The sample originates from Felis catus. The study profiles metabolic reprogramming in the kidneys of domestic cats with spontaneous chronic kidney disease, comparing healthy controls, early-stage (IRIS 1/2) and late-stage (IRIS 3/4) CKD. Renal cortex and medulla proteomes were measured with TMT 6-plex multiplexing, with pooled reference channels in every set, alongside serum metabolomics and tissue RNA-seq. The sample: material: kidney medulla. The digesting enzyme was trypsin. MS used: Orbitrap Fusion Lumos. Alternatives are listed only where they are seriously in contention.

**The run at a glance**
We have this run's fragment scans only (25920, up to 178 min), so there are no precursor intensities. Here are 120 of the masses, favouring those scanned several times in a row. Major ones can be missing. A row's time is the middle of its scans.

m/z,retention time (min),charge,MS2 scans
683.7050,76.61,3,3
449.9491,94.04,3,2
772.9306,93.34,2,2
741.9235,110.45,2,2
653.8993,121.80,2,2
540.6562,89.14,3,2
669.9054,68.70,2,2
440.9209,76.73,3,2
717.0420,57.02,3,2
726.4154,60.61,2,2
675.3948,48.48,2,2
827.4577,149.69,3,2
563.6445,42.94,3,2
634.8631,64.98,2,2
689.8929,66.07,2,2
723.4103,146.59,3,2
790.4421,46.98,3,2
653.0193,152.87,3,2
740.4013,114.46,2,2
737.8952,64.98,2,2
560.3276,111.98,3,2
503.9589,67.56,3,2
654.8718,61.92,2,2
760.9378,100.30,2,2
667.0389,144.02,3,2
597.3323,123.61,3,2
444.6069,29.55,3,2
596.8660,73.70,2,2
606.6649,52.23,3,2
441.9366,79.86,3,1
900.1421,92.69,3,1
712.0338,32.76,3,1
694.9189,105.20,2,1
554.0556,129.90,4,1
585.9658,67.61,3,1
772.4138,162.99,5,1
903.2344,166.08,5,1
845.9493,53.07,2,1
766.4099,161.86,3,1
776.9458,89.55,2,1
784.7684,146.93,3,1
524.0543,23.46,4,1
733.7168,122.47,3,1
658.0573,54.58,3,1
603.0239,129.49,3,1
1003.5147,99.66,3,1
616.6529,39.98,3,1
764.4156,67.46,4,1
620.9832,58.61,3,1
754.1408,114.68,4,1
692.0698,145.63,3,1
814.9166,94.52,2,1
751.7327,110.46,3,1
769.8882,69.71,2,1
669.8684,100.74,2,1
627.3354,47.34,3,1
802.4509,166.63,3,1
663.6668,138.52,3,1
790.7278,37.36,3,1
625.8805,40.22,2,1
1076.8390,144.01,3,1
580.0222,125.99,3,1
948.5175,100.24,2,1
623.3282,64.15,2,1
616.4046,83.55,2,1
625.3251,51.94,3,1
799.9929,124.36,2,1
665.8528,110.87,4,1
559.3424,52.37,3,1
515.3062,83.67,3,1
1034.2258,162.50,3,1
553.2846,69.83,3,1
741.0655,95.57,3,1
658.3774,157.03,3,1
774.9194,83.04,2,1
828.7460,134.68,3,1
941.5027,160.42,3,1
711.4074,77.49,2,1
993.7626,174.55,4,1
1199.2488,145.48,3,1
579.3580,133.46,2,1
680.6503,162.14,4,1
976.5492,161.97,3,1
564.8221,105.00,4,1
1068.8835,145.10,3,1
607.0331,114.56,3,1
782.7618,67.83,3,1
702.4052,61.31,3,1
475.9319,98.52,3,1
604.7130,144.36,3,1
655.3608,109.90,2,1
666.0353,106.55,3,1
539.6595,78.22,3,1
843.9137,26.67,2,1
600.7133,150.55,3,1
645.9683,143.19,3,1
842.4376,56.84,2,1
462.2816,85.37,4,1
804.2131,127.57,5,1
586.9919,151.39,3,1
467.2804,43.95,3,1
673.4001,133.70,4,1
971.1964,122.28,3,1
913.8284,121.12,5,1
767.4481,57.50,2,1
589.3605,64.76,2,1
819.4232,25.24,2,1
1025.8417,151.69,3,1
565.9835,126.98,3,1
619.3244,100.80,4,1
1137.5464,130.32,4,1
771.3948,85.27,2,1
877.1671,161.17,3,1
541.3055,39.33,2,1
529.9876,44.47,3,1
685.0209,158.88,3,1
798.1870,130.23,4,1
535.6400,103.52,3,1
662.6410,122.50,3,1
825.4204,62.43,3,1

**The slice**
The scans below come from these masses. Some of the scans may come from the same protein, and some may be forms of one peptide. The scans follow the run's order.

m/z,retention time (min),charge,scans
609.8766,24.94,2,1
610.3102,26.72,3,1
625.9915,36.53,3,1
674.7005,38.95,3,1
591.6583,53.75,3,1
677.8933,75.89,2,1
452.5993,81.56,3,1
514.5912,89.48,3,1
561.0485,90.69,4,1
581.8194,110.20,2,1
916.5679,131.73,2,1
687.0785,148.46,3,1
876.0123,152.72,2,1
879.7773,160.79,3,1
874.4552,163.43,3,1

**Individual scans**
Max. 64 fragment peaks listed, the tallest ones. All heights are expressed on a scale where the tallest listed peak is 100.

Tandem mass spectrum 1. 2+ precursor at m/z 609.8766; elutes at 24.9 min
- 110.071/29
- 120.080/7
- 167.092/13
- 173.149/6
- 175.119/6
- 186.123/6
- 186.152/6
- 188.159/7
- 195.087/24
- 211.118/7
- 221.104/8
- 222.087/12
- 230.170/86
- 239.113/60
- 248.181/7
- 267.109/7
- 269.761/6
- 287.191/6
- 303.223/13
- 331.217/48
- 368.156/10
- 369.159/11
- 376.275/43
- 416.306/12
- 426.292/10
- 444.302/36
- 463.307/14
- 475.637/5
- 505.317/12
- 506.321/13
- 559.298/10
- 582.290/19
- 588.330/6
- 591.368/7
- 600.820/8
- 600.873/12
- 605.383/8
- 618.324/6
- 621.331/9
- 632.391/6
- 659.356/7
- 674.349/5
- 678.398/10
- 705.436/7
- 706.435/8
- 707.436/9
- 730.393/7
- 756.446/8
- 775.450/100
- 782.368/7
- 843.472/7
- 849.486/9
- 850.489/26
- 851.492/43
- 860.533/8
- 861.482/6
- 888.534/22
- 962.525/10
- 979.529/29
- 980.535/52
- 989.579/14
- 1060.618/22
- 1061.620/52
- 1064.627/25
ID: [TMT6plex]-TLPSQSK[TMT6plex] (secure, 99%)
Protein: Flavin-containing monooxygenase 5 (FMO5, A0ABI8ACI5)
Peaks accounted for: y(5) 775.45, intact tag 230.17, b(1) 331.22, y(1) 376.28, b(2) 444.30, y(6) 888.53, y(2) 463.31, a(1) 303.22, a(2) 416.31, precursor-18^2 600.87, y(4) 678.40, b(2)-18 426.29, b(5) 756.45, b(6) 843.47, y(3) 591.37

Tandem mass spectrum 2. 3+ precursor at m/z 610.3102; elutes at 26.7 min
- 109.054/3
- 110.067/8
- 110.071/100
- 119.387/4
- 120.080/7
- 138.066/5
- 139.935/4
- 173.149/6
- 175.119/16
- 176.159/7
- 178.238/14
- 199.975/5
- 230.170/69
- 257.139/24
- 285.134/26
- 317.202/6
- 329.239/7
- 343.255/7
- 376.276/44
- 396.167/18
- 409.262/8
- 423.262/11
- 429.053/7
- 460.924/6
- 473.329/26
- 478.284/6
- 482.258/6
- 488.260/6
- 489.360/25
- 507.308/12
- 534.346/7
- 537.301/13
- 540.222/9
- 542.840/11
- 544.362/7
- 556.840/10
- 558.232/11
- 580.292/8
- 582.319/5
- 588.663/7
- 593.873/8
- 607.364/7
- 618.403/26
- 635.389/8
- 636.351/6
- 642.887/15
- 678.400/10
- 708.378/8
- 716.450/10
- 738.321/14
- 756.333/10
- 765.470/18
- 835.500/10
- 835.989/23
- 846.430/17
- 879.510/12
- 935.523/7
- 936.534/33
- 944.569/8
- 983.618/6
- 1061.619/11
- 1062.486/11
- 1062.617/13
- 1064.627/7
ID: HFEGSPTHGNFELK[TMT6plex] (secure, 99%)
Protein: Prostaglandin reductase 1 (PTGR1, A0ABI7WHF4)
Peaks accounted for: immonium H 110.07, intact tag 230.17, y(1) 376.28, y(6) 936.53, y(3) 618.40, b(2) 285.13, y(2) 489.36, a(2) 257.14, b(3)-18 396.17, y(4) 765.47, y(13)^2 846.43, b(7)-18 738.32, y(7)^2 537.30, y(5) 879.51, b(5) 558.23, b(7) 756.33, b(5)-18 540.22, y(11)^2 708.38, immonium F 120.08, y(9)^2 636.35

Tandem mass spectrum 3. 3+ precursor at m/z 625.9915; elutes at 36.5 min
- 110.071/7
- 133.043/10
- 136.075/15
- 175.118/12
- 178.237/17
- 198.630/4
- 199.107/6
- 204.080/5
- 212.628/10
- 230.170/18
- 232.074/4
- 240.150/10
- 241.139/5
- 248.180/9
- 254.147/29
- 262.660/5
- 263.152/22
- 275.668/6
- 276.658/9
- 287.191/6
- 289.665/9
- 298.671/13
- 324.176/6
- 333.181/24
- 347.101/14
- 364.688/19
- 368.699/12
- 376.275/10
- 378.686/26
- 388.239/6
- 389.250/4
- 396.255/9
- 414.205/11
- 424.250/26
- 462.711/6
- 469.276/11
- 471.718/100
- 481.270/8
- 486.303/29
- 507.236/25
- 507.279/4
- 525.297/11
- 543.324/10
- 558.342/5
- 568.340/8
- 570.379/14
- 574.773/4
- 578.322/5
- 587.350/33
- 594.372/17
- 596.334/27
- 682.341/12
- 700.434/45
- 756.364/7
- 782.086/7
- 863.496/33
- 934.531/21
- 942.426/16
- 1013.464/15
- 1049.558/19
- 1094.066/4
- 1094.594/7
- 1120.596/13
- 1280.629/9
ID: [TMT6plex]-GHTAC[Carbamidomethyl]ADAYLTPTIR (secure, 99%)
Protein: 5-oxoprolinase, ATP-hydrolysing (OPLAH, A0ABI7VT47)
Peaks accounted for: b(7)^2 471.72, y(6) 700.43, y(7) 863.50, y(5) 587.35, y(4) 486.30, b(3)-18^2 254.15, b(4) 596.33, b(5)^2 378.69, b(2) 424.25, b(8)^2 507.24, b(3)^2 263.15, y(8) 934.53, y(9) 1049.56, intact tag 230.17, b(7) 942.43, b(8) 1013.46, immonium Y 136.08, int. C[Carbamidomethyl]AD 347.10, b(4)^2 298.67, y(10) 1120.60, y(1) 175.12, b(6)^2 414.21, y(4)-17 469.28, b(3) 525.30, b(2)^2 212.63, immonium C(cam) 133.04, y(11) 1280.63, b(4)-18^2 289.67, a(2) 396.26, a(4) 568.34, immonium H 110.07, b(5) 756.36, b(7)-18^2 462.71, b(1) 287.19, int. TP 199.11, b(4)-18 578.32, int. AC[Carbamidomethyl]-28 204.08, int. AC[Carbamidomethyl] 232.07, y(3) 389.25

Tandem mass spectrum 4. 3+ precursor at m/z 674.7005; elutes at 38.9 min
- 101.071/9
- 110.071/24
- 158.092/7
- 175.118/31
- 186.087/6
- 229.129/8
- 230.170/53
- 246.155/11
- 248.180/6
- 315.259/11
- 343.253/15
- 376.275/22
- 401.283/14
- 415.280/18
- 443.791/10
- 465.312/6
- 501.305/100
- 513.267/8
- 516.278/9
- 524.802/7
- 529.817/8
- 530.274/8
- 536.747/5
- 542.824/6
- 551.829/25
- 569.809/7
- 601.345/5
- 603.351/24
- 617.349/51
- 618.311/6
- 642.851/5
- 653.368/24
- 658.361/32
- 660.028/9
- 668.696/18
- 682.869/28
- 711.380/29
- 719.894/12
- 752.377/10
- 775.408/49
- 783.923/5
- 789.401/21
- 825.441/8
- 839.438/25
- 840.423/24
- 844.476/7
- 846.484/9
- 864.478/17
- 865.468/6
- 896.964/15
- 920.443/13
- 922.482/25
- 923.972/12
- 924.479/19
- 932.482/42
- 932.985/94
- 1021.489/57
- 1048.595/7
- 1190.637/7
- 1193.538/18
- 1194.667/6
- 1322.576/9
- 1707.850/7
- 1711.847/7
ID: [TMT6plex]-LK[TMT6plex]EGDTMMGQQVAR (secure, 99%)
Protein: Prostaglandin reductase 1 (PTGR1, A0ABI7WHF4)
Peaks accounted for: b(5)^2 501.31, y(9) 1021.49, intact tag 230.17, b(7)^2 617.35, b(10)^2 775.41, y(6) 658.36, y(1) 175.12, b(9)^2 711.38, b(8)^2 682.87, b(11)^2 839.44, b(6)^2 551.83, y(13)^2 840.42, y(7) 789.40, y(11) 1193.54, b(3)^2 415.28, precursor-18^3 668.70, b(1) 343.25, y(8) 920.44, a(1) 315.26, y(2) 246.16, b(4)^2 443.79, y(12) 1322.58, immonium Q 101.07, y(2)-17 229.13, y(1)-17 158.09, b(6)-18^2 542.82, int. GQ 186.09, y(5) 601.35

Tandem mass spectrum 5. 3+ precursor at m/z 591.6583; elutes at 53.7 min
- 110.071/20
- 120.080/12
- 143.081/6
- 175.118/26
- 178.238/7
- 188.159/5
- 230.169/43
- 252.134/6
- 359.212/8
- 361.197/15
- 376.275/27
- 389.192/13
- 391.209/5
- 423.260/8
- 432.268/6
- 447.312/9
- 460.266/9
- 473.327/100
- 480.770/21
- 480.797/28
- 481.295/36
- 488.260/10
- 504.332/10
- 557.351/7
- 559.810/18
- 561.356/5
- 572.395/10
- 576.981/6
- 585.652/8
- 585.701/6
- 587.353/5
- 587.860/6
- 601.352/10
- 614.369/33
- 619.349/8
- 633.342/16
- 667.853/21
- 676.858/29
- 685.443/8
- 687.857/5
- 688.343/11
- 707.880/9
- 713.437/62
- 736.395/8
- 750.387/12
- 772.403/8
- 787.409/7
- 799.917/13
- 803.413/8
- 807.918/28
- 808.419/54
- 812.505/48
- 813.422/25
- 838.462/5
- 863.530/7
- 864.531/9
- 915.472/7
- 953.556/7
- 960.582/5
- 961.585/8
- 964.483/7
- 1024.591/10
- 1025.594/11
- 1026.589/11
ID: [TMT6plex]-EK[TMT6plex]EDGTFSFVR (secure, 99%)
Protein: Sorting nexin-17 (SNX17, A0ABI7X699)
Peaks accounted for: intact tag 230.17, b(8)^2 676.86, y(1) 175.12, y(7) 813.42, b(4)^2 480.77, b(8)-18^2 667.85, b(6)^2 559.81, b(7)^2 633.34, b(10)^2 799.92, b(9)^2 750.39, immonium F 120.08, y(10)^2 707.88, b(1) 359.21, precursor-18^3 585.65, b(3)^2 423.26
Looks chimeric with: [TMT6plex]-EVVGVVPPGHVPK[TMT6plex], 3+, precursor 591.37. Ions: y(1) 376.28, y(2) 473.33, b(3) 557.35, y(3) 572.40, b(4) 614.37, b(5) 713.44, b(6) 812.51, y(6) 863.53, y(7) 960.58

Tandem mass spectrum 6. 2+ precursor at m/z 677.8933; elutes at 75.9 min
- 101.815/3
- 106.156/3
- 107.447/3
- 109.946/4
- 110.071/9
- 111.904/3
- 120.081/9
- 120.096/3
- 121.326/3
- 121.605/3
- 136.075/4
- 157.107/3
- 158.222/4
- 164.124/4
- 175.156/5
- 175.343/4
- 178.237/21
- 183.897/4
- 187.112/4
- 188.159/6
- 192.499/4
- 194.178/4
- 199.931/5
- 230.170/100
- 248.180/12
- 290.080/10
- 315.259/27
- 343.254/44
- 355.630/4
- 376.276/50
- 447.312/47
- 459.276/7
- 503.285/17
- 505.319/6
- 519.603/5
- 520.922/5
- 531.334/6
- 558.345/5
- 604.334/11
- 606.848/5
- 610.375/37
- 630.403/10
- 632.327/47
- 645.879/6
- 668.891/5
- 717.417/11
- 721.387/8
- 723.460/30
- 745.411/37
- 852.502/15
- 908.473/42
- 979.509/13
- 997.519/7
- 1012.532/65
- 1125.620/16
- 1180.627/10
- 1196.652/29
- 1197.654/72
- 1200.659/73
ID: [TMT6plex]-IC[Carbamidomethyl]ELYAK[TMT6plex] (uncertain, 50%) or [TMT6plex]-LC[Carbamidomethyl]ELYAK[TMT6plex] (uncertain, 50%)
Mass alone cannot separate the I and L versions.
Protein: Amine oxidase (MAOA, A0ABI7VU70)
Fragments explained for the leading candidate: intact tag 230.17, y(6) 1012.53, y(1) 376.28, b(3) 632.33, y(2) 447.31, b(1) 343.25, b(5) 908.47, b(4) 745.41, y(3) 610.38, y(4) 723.46, a(1) 315.26, b(2) 503.29, y(5) 852.50, b(6) 979.51, a(4) 717.42, a(3) 604.33, int. C[Carbamidomethyl]E 290.08, precursor-18^2 668.89, immonium Y 136.08

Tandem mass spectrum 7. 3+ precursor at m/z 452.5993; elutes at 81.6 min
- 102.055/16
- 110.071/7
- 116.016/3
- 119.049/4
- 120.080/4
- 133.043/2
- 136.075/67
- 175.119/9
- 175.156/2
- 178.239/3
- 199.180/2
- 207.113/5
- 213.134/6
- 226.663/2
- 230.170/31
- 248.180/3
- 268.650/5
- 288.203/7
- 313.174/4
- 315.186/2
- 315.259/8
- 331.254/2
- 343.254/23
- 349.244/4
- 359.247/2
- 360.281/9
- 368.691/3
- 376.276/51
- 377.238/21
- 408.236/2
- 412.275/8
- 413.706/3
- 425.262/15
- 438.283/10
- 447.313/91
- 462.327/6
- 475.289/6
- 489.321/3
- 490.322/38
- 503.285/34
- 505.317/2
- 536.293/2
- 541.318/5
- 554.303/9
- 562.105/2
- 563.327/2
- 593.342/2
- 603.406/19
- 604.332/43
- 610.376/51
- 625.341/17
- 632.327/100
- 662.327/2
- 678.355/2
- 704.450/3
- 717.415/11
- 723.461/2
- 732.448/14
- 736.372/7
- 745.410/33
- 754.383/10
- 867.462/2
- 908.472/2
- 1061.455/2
ID: [TMT6plex]-IC[Carbamidomethyl]ELYAK[TMT6plex] at M+1 (uncertain, 50%) or [TMT6plex]-LC[Carbamidomethyl]ELYAK[TMT6plex] at M+1 (uncertain, 50%)
Mass alone cannot separate the I and L versions.
Protein: Amine oxidase (MAOA, A0ABI7VU70)
Fragments explained for the leading candidate: b(3) 632.33, y(2) 447.31, immonium Y 136.08, y(3) 610.38, y(1) 376.28, a(3) 604.33, b(2) 503.29, b(4) 745.41, intact tag 230.17, b(1) 343.25, immonium E 102.06, a(4) 717.42, a(1) 315.26, a(2) 475.29, immonium C(cam) 133.04, y(4) 723.46, b(5) 908.47, y(1)-17 359.25

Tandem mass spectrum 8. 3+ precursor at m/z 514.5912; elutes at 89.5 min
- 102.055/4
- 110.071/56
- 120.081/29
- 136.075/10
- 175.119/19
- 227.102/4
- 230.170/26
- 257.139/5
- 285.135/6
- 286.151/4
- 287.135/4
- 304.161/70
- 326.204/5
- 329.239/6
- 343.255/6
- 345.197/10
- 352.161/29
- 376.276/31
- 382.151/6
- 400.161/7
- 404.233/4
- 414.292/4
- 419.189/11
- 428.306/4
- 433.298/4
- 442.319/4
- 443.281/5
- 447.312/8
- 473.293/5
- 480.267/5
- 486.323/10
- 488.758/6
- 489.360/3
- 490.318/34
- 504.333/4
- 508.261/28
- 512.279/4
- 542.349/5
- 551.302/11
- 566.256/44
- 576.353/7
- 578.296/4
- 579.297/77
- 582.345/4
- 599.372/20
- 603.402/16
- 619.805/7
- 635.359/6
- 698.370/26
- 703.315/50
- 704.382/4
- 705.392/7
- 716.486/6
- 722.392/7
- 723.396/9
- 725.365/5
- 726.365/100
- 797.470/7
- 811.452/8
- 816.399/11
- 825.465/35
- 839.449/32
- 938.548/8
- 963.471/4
ID: [TMT6plex]-DYAFIHFDER (secure, 99%)
Protein: Synaptotagmin binding cytoplasmic RNA interacting protein (SYNCRIP, A0ABI7Y5X3)
Peaks accounted for: b(4) 726.37, b(3) 579.30, y(2) 304.16, immonium H 110.07, y(5) 703.32, y(4) 566.26, b(5) 839.45, immonium F 120.08, y(5)^2 352.16, b(2) 508.26, a(4) 698.37, intact tag 230.17, y(1) 175.12, y(3) 419.19, a(3) 551.30, y(6) 816.40, b(1) 345.20, immonium Y 136.08, a(5) 811.45, b(8)^2 619.81, int. HFD 400.16, b(6)^2 488.76, int. HF 285.14, int. HF-28 257.14, a(2) 480.27, y(2)-17 287.14, y(7) 963.47, immonium E 102.06, y(2)-18 286.15
Looks chimeric with: [TMT6plex]-VVNGPEILNK[TMT6plex], 3+, precursor 514.32. Ions: y(1) 376.28, b(2) 428.31, y(2) 490.32, b(3) 542.35, b(4) 599.37, y(3) 603.40, y(4) 716.49, b(6) 825.47, b(7) 938.55

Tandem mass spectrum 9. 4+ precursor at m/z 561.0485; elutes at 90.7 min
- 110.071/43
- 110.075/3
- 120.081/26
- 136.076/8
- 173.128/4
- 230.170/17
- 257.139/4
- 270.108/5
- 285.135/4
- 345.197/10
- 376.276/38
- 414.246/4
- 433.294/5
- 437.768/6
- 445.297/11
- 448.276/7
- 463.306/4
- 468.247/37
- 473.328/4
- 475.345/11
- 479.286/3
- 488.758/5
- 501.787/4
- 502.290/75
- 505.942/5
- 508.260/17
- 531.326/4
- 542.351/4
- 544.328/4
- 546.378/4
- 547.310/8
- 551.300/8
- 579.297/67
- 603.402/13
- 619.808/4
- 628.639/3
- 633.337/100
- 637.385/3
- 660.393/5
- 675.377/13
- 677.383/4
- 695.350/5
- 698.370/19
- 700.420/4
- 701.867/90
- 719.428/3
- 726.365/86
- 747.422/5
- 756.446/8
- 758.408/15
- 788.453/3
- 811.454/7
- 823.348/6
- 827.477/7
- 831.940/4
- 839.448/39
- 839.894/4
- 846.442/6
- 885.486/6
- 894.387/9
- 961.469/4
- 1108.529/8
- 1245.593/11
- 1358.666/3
Against scan 8, this peptide measures about 699.41 Da heavier. The peaks in common include that scan's b(1), b(2), b(3), b(4), b(5), b(6)^2 and b(8)^2. Shifted by that mass, divided by the ion's charge: that scan's y(5)^2 to 701.87 (y(10)^2 here).
ID: [TMT6plex]-DYAFIHFDERDGAVK[TMT6plex] (secure, 99%)
Protein: Synaptotagmin binding cytoplasmic RNA interacting protein (SYNCRIP, A0ABI7Y5X3)
Peaks accounted for: y(9)^2 633.34, y(10)^2 701.87, b(4) 726.37, y(7)^2 502.29, b(3) 579.30, immonium H 110.07, b(5) 839.45, y(1) 376.28, y(10)^3 468.25, immonium F 120.08, a(4) 698.37, b(2) 508.26, intact tag 230.17, y(11)^2 758.41, y(4) 603.40, y(2) 475.35, b(1) 345.20, immonium Y 136.08, a(3) 551.30, a(5) 811.45, y(6)^2 437.77, y(11)^3 505.94, b(6)^2 488.76, y(3) 546.38, b(12)-17^2 839.89, y(12)^2 831.94, b(8)^2 619.81, y(5)-18 700.42, int. HF-28 257.14, int. HF 285.14

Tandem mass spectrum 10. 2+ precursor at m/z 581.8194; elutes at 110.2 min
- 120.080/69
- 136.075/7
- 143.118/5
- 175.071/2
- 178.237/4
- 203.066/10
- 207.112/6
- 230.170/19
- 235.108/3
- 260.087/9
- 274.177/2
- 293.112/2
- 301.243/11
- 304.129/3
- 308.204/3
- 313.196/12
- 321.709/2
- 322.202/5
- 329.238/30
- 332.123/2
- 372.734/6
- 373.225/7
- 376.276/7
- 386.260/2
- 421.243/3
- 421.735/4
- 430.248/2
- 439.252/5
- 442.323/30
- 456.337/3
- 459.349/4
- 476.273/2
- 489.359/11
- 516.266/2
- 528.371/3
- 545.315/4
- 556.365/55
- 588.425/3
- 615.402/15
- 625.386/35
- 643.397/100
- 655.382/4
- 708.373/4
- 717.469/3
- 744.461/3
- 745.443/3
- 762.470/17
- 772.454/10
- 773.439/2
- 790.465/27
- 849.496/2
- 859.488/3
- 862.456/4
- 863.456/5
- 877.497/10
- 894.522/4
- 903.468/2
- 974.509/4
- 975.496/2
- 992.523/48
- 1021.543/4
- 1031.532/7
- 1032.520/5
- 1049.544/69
ID: not identified

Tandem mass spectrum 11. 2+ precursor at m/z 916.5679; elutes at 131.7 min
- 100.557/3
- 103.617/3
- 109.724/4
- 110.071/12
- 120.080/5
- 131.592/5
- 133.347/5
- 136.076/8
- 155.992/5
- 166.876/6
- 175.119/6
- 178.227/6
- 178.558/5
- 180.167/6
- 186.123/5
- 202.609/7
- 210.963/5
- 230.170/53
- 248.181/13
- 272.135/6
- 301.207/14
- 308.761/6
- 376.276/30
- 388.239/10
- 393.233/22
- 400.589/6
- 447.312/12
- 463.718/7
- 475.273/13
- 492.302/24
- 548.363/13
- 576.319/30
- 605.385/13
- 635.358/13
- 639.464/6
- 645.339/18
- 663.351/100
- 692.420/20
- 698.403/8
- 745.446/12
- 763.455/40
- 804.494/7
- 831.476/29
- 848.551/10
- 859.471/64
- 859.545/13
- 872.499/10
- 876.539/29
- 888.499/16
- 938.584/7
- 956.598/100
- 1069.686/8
ID: [TMT6plex]-YVISAIPPTLTAK[TMT6plex] (secure, 99%)
Protein: Amine oxidase (MAOA, A0ABI7VU70)
Peaks accounted for: y(7) 956.60, intact tag 230.17, b(5) 763.46, y(1) 376.28, b(6) 876.54, b(2) 492.30, b(1) 393.23, b(4) 692.42, b(3) 605.39, y(3) 548.36, y(6) 859.55, y(2) 447.31, b(5)-18 745.45, y(8) 1069.69, immonium Y 136.08, y(7)-18 938.58

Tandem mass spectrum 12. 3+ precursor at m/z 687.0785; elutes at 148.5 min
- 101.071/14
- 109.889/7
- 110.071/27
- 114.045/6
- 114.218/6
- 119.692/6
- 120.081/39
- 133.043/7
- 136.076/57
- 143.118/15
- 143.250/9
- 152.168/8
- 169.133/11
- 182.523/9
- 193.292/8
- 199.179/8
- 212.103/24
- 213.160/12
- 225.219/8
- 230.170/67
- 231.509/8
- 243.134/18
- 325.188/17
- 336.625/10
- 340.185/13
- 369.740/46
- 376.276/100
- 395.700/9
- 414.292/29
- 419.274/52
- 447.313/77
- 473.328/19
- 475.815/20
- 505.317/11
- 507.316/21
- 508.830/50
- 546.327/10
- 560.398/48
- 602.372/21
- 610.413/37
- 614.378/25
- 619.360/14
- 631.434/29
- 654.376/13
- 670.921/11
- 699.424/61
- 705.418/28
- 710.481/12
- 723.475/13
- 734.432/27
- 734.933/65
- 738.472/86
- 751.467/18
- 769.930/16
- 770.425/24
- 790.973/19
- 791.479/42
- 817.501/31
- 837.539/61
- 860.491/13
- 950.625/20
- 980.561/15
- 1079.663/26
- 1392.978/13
ID: [TMT6plex]-LAPVQVLEYGEAIAK[TMT6plex] (secure, 99%)
Protein: Sorbin and SH3 domain containing 1 (SORBS1, A0ABI7WUS8)
Peaks accounted for: y(1) 376.28, b(5) 738.47, y(2) 447.31, intact tag 230.17, b(6) 837.54, immonium Y 136.08, y(3) 560.40, b(4) 610.41, y(6) 817.50, y(4) 631.43, b(2) 414.29, b(8) 1079.66, b(7) 950.63, int. PVQ 325.19, y(7) 980.56, immonium Q 101.07, a(5) 710.48

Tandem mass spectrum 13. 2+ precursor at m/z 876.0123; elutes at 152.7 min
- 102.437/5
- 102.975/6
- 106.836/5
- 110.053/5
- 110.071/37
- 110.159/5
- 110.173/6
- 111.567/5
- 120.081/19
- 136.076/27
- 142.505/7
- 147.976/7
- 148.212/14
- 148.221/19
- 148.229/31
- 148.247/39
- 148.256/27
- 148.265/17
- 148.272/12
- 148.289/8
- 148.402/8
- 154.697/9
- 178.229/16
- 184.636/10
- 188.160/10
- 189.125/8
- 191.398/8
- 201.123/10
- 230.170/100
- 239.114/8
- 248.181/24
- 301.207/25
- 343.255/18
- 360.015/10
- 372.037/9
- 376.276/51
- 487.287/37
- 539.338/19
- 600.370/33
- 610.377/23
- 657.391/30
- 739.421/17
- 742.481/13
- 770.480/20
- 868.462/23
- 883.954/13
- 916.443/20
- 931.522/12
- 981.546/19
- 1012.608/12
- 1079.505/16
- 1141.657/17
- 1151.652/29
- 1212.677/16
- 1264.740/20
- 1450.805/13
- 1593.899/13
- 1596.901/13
ID: [TMT6plex]-AWLGLLEEAYK[TMT6plex] (secure, 99%)
Protein: Niban 1/2/3 domain-containing protein (NIBAN1, A0ABI7WMA9)
Peaks accounted for: intact tag 230.17, y(1) 376.28, b(2) 487.29, b(3) 600.37, b(4) 657.39, y(8) 1151.65, immonium Y 136.08, b(1) 301.21, y(3) 610.38, y(5) 868.46, y(9) 1264.74, b(5) 770.48, y(6) 981.55, y(2) 539.34, b(8) 1141.66, y(4) 739.42, b(9) 1212.68, a(5) 742.48, y(10) 1450.81, b(7) 1012.61

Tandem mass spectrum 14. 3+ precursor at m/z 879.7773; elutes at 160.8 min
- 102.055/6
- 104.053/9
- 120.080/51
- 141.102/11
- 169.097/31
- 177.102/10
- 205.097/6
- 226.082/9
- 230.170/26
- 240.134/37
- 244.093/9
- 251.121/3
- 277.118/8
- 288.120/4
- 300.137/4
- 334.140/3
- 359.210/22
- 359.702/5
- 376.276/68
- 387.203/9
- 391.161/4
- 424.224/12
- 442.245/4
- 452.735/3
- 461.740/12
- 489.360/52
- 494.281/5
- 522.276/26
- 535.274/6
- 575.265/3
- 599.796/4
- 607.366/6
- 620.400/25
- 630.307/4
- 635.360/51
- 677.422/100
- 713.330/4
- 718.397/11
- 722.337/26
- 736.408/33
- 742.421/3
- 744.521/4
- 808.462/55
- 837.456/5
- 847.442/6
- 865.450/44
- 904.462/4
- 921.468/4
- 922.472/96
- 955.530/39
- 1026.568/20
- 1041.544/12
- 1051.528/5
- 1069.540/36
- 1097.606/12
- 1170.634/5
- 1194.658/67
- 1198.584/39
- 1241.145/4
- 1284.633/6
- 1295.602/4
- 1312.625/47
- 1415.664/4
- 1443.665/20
ID: [TMT6plex]-EYITEGFENMPAAFMGMLK[TMT6plex] (secure, 99%)
Protein: Prostaglandin reductase 1 (PTGR1, A0ABI7WHF4)
Peaks accounted for: y(4) 677.42, b(6) 922.47, y(1) 376.28, y(9) 1194.66, y(5) 808.46, y(2) 489.36, immonium F 120.08, b(3) 635.36, b(9) 1312.63, b(5) 865.45, y(6) 955.53, b(8) 1198.58, int. PAA 240.13, b(7) 1069.54, b(4) 736.41, int. PA 169.10, b(2) 522.28, intact tag 230.17, y(3) 620.40, b(1) 359.21, b(10) 1443.67, y(7) 1026.57, y(8) 1097.61, a(7) 1041.54, b(4)-18 718.40, int. PA-28 141.10, int. GF-28 177.10, int. EN-18 226.08, immonium M 104.05, int. PAAF 387.20, int. EN 244.09, int. FE 277.12, b(5)-18 847.44, a(3) 607.37, a(9) 1284.63, immonium E 102.06, int. GF 205.10, a(5) 837.46, b(7)-18 1051.53, a(2) 494.28, a(10) 1415.66, int. FEN 391.16, b(6)-18 904.46, int. MPA 300.14, int. TEG 288.12, b(9)-17 1295.60, int. PAAFMG 575.27, int. EGF 334.14

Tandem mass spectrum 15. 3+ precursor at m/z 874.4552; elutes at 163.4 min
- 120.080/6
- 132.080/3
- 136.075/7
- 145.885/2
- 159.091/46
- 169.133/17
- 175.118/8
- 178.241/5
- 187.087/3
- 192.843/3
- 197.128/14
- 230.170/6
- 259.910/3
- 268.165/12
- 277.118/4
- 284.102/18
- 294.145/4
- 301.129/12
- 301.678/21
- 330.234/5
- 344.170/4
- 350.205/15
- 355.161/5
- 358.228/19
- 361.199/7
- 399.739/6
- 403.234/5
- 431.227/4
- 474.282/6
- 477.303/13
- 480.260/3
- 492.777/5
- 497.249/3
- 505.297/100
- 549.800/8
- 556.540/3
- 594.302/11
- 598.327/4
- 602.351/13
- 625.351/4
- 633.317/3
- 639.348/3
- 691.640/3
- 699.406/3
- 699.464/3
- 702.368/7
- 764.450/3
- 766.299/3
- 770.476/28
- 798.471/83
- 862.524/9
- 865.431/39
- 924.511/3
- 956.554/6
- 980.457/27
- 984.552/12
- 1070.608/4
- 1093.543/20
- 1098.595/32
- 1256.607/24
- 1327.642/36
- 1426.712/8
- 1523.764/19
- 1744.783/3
ID: [TMT6plex]-GAFPPVWNPVAYLDYNNLWR (secure, 99%)
Protein: Amine oxidase (MAOA, A0ABI7VU70)
Peaks accounted for: b(3) 505.30, b(6) 798.47, immonium W 159.09, y(6) 865.43, y(10) 1327.64, b(8) 1098.60, a(6) 770.48, y(7) 980.46, y(9) 1256.61, y(8) 1093.54, b(2) 358.23, y(12) 1523.76, int. PV-28 169.13, int. PV 197.13, a(3) 477.30, b(4) 602.35, int. WN 301.13, int. PVA 268.17, b(7) 984.55, int. PPVWN 594.30, y(1) 175.12, y(11) 1426.71, immonium Y 136.08, y(2) 361.20, y(5) 702.37, a(7) 956.55, intact tag 230.17, immonium F 120.08, y(3) 474.28, a(2) 330.23, y(2)-17 344.17, int. PVAY 431.23, b(5) 699.41, int. PVWN 497.25, int. PPVW 480.26

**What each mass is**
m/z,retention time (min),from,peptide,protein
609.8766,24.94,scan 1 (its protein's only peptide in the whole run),[TMT6plex]-TLPSQSK[TMT6plex],FMO5 (rests on one peptide)
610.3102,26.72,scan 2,HFEGSPTHGNFELK[TMT6plex],PTGR1
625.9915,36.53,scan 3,[TMT6plex]-GHTAC[Carbamidomethyl]ADAYLTPTIR,OPLAH
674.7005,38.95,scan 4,[TMT6plex]-LK[TMT6plex]EGDTMMGQQVAR,PTGR1
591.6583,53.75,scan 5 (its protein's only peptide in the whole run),[TMT6plex]-EK[TMT6plex]EDGTFSFVR,SNX17 (rests on one peptide)
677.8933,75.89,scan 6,[TMT6plex]-IC[Carbamidomethyl]ELYAK[TMT6plex] (I or L uncertain),MAOA
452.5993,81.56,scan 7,[TMT6plex]-IC[Carbamidomethyl]ELYAK[TMT6plex] at M+1 (I or L uncertain),MAOA
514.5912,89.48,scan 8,[TMT6plex]-DYAFIHFDER,SYNCRIP
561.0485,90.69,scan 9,[TMT6plex]-DYAFIHFDERDGAVK[TMT6plex],SYNCRIP
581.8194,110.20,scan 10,unlabelled,-
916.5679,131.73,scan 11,[TMT6plex]-YVISAIPPTLTAK[TMT6plex],MAOA
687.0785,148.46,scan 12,[TMT6plex]-LAPVQVLEYGEAIAK[TMT6plex],SORBS1
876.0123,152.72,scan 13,[TMT6plex]-AWLGLLEEAYK[TMT6plex],NIBAN1
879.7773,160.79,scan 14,[TMT6plex]-EYITEGFENMPAAFMGMLK[TMT6plex],PTGR1
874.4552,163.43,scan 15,[TMT6plex]-GAFPPVWNPVAYLDYNNLWR,MAOA

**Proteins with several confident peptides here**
- Scans 2, 4 and 14: 3 peptides of Prostaglandin reductase 1 (PTGR1, A0ABI7WHF4). These scans cover residues 19-32, 64-77 and 307-325 of its 336 residues.
- Scans 6, 7, 11 and 15: 3 peptides of Amine oxidase (MAOA, A0ABI7VU70). These scans cover residues 709-728, 867-879 and 972-978 of its 1178 residues.
- Scans 8 and 9: 2 peptides of Synaptotagmin binding cytoplasmic RNA interacting protein (SYNCRIP, A0ABI7Y5X3). These scans cover residues 384-398 of its 574 residues.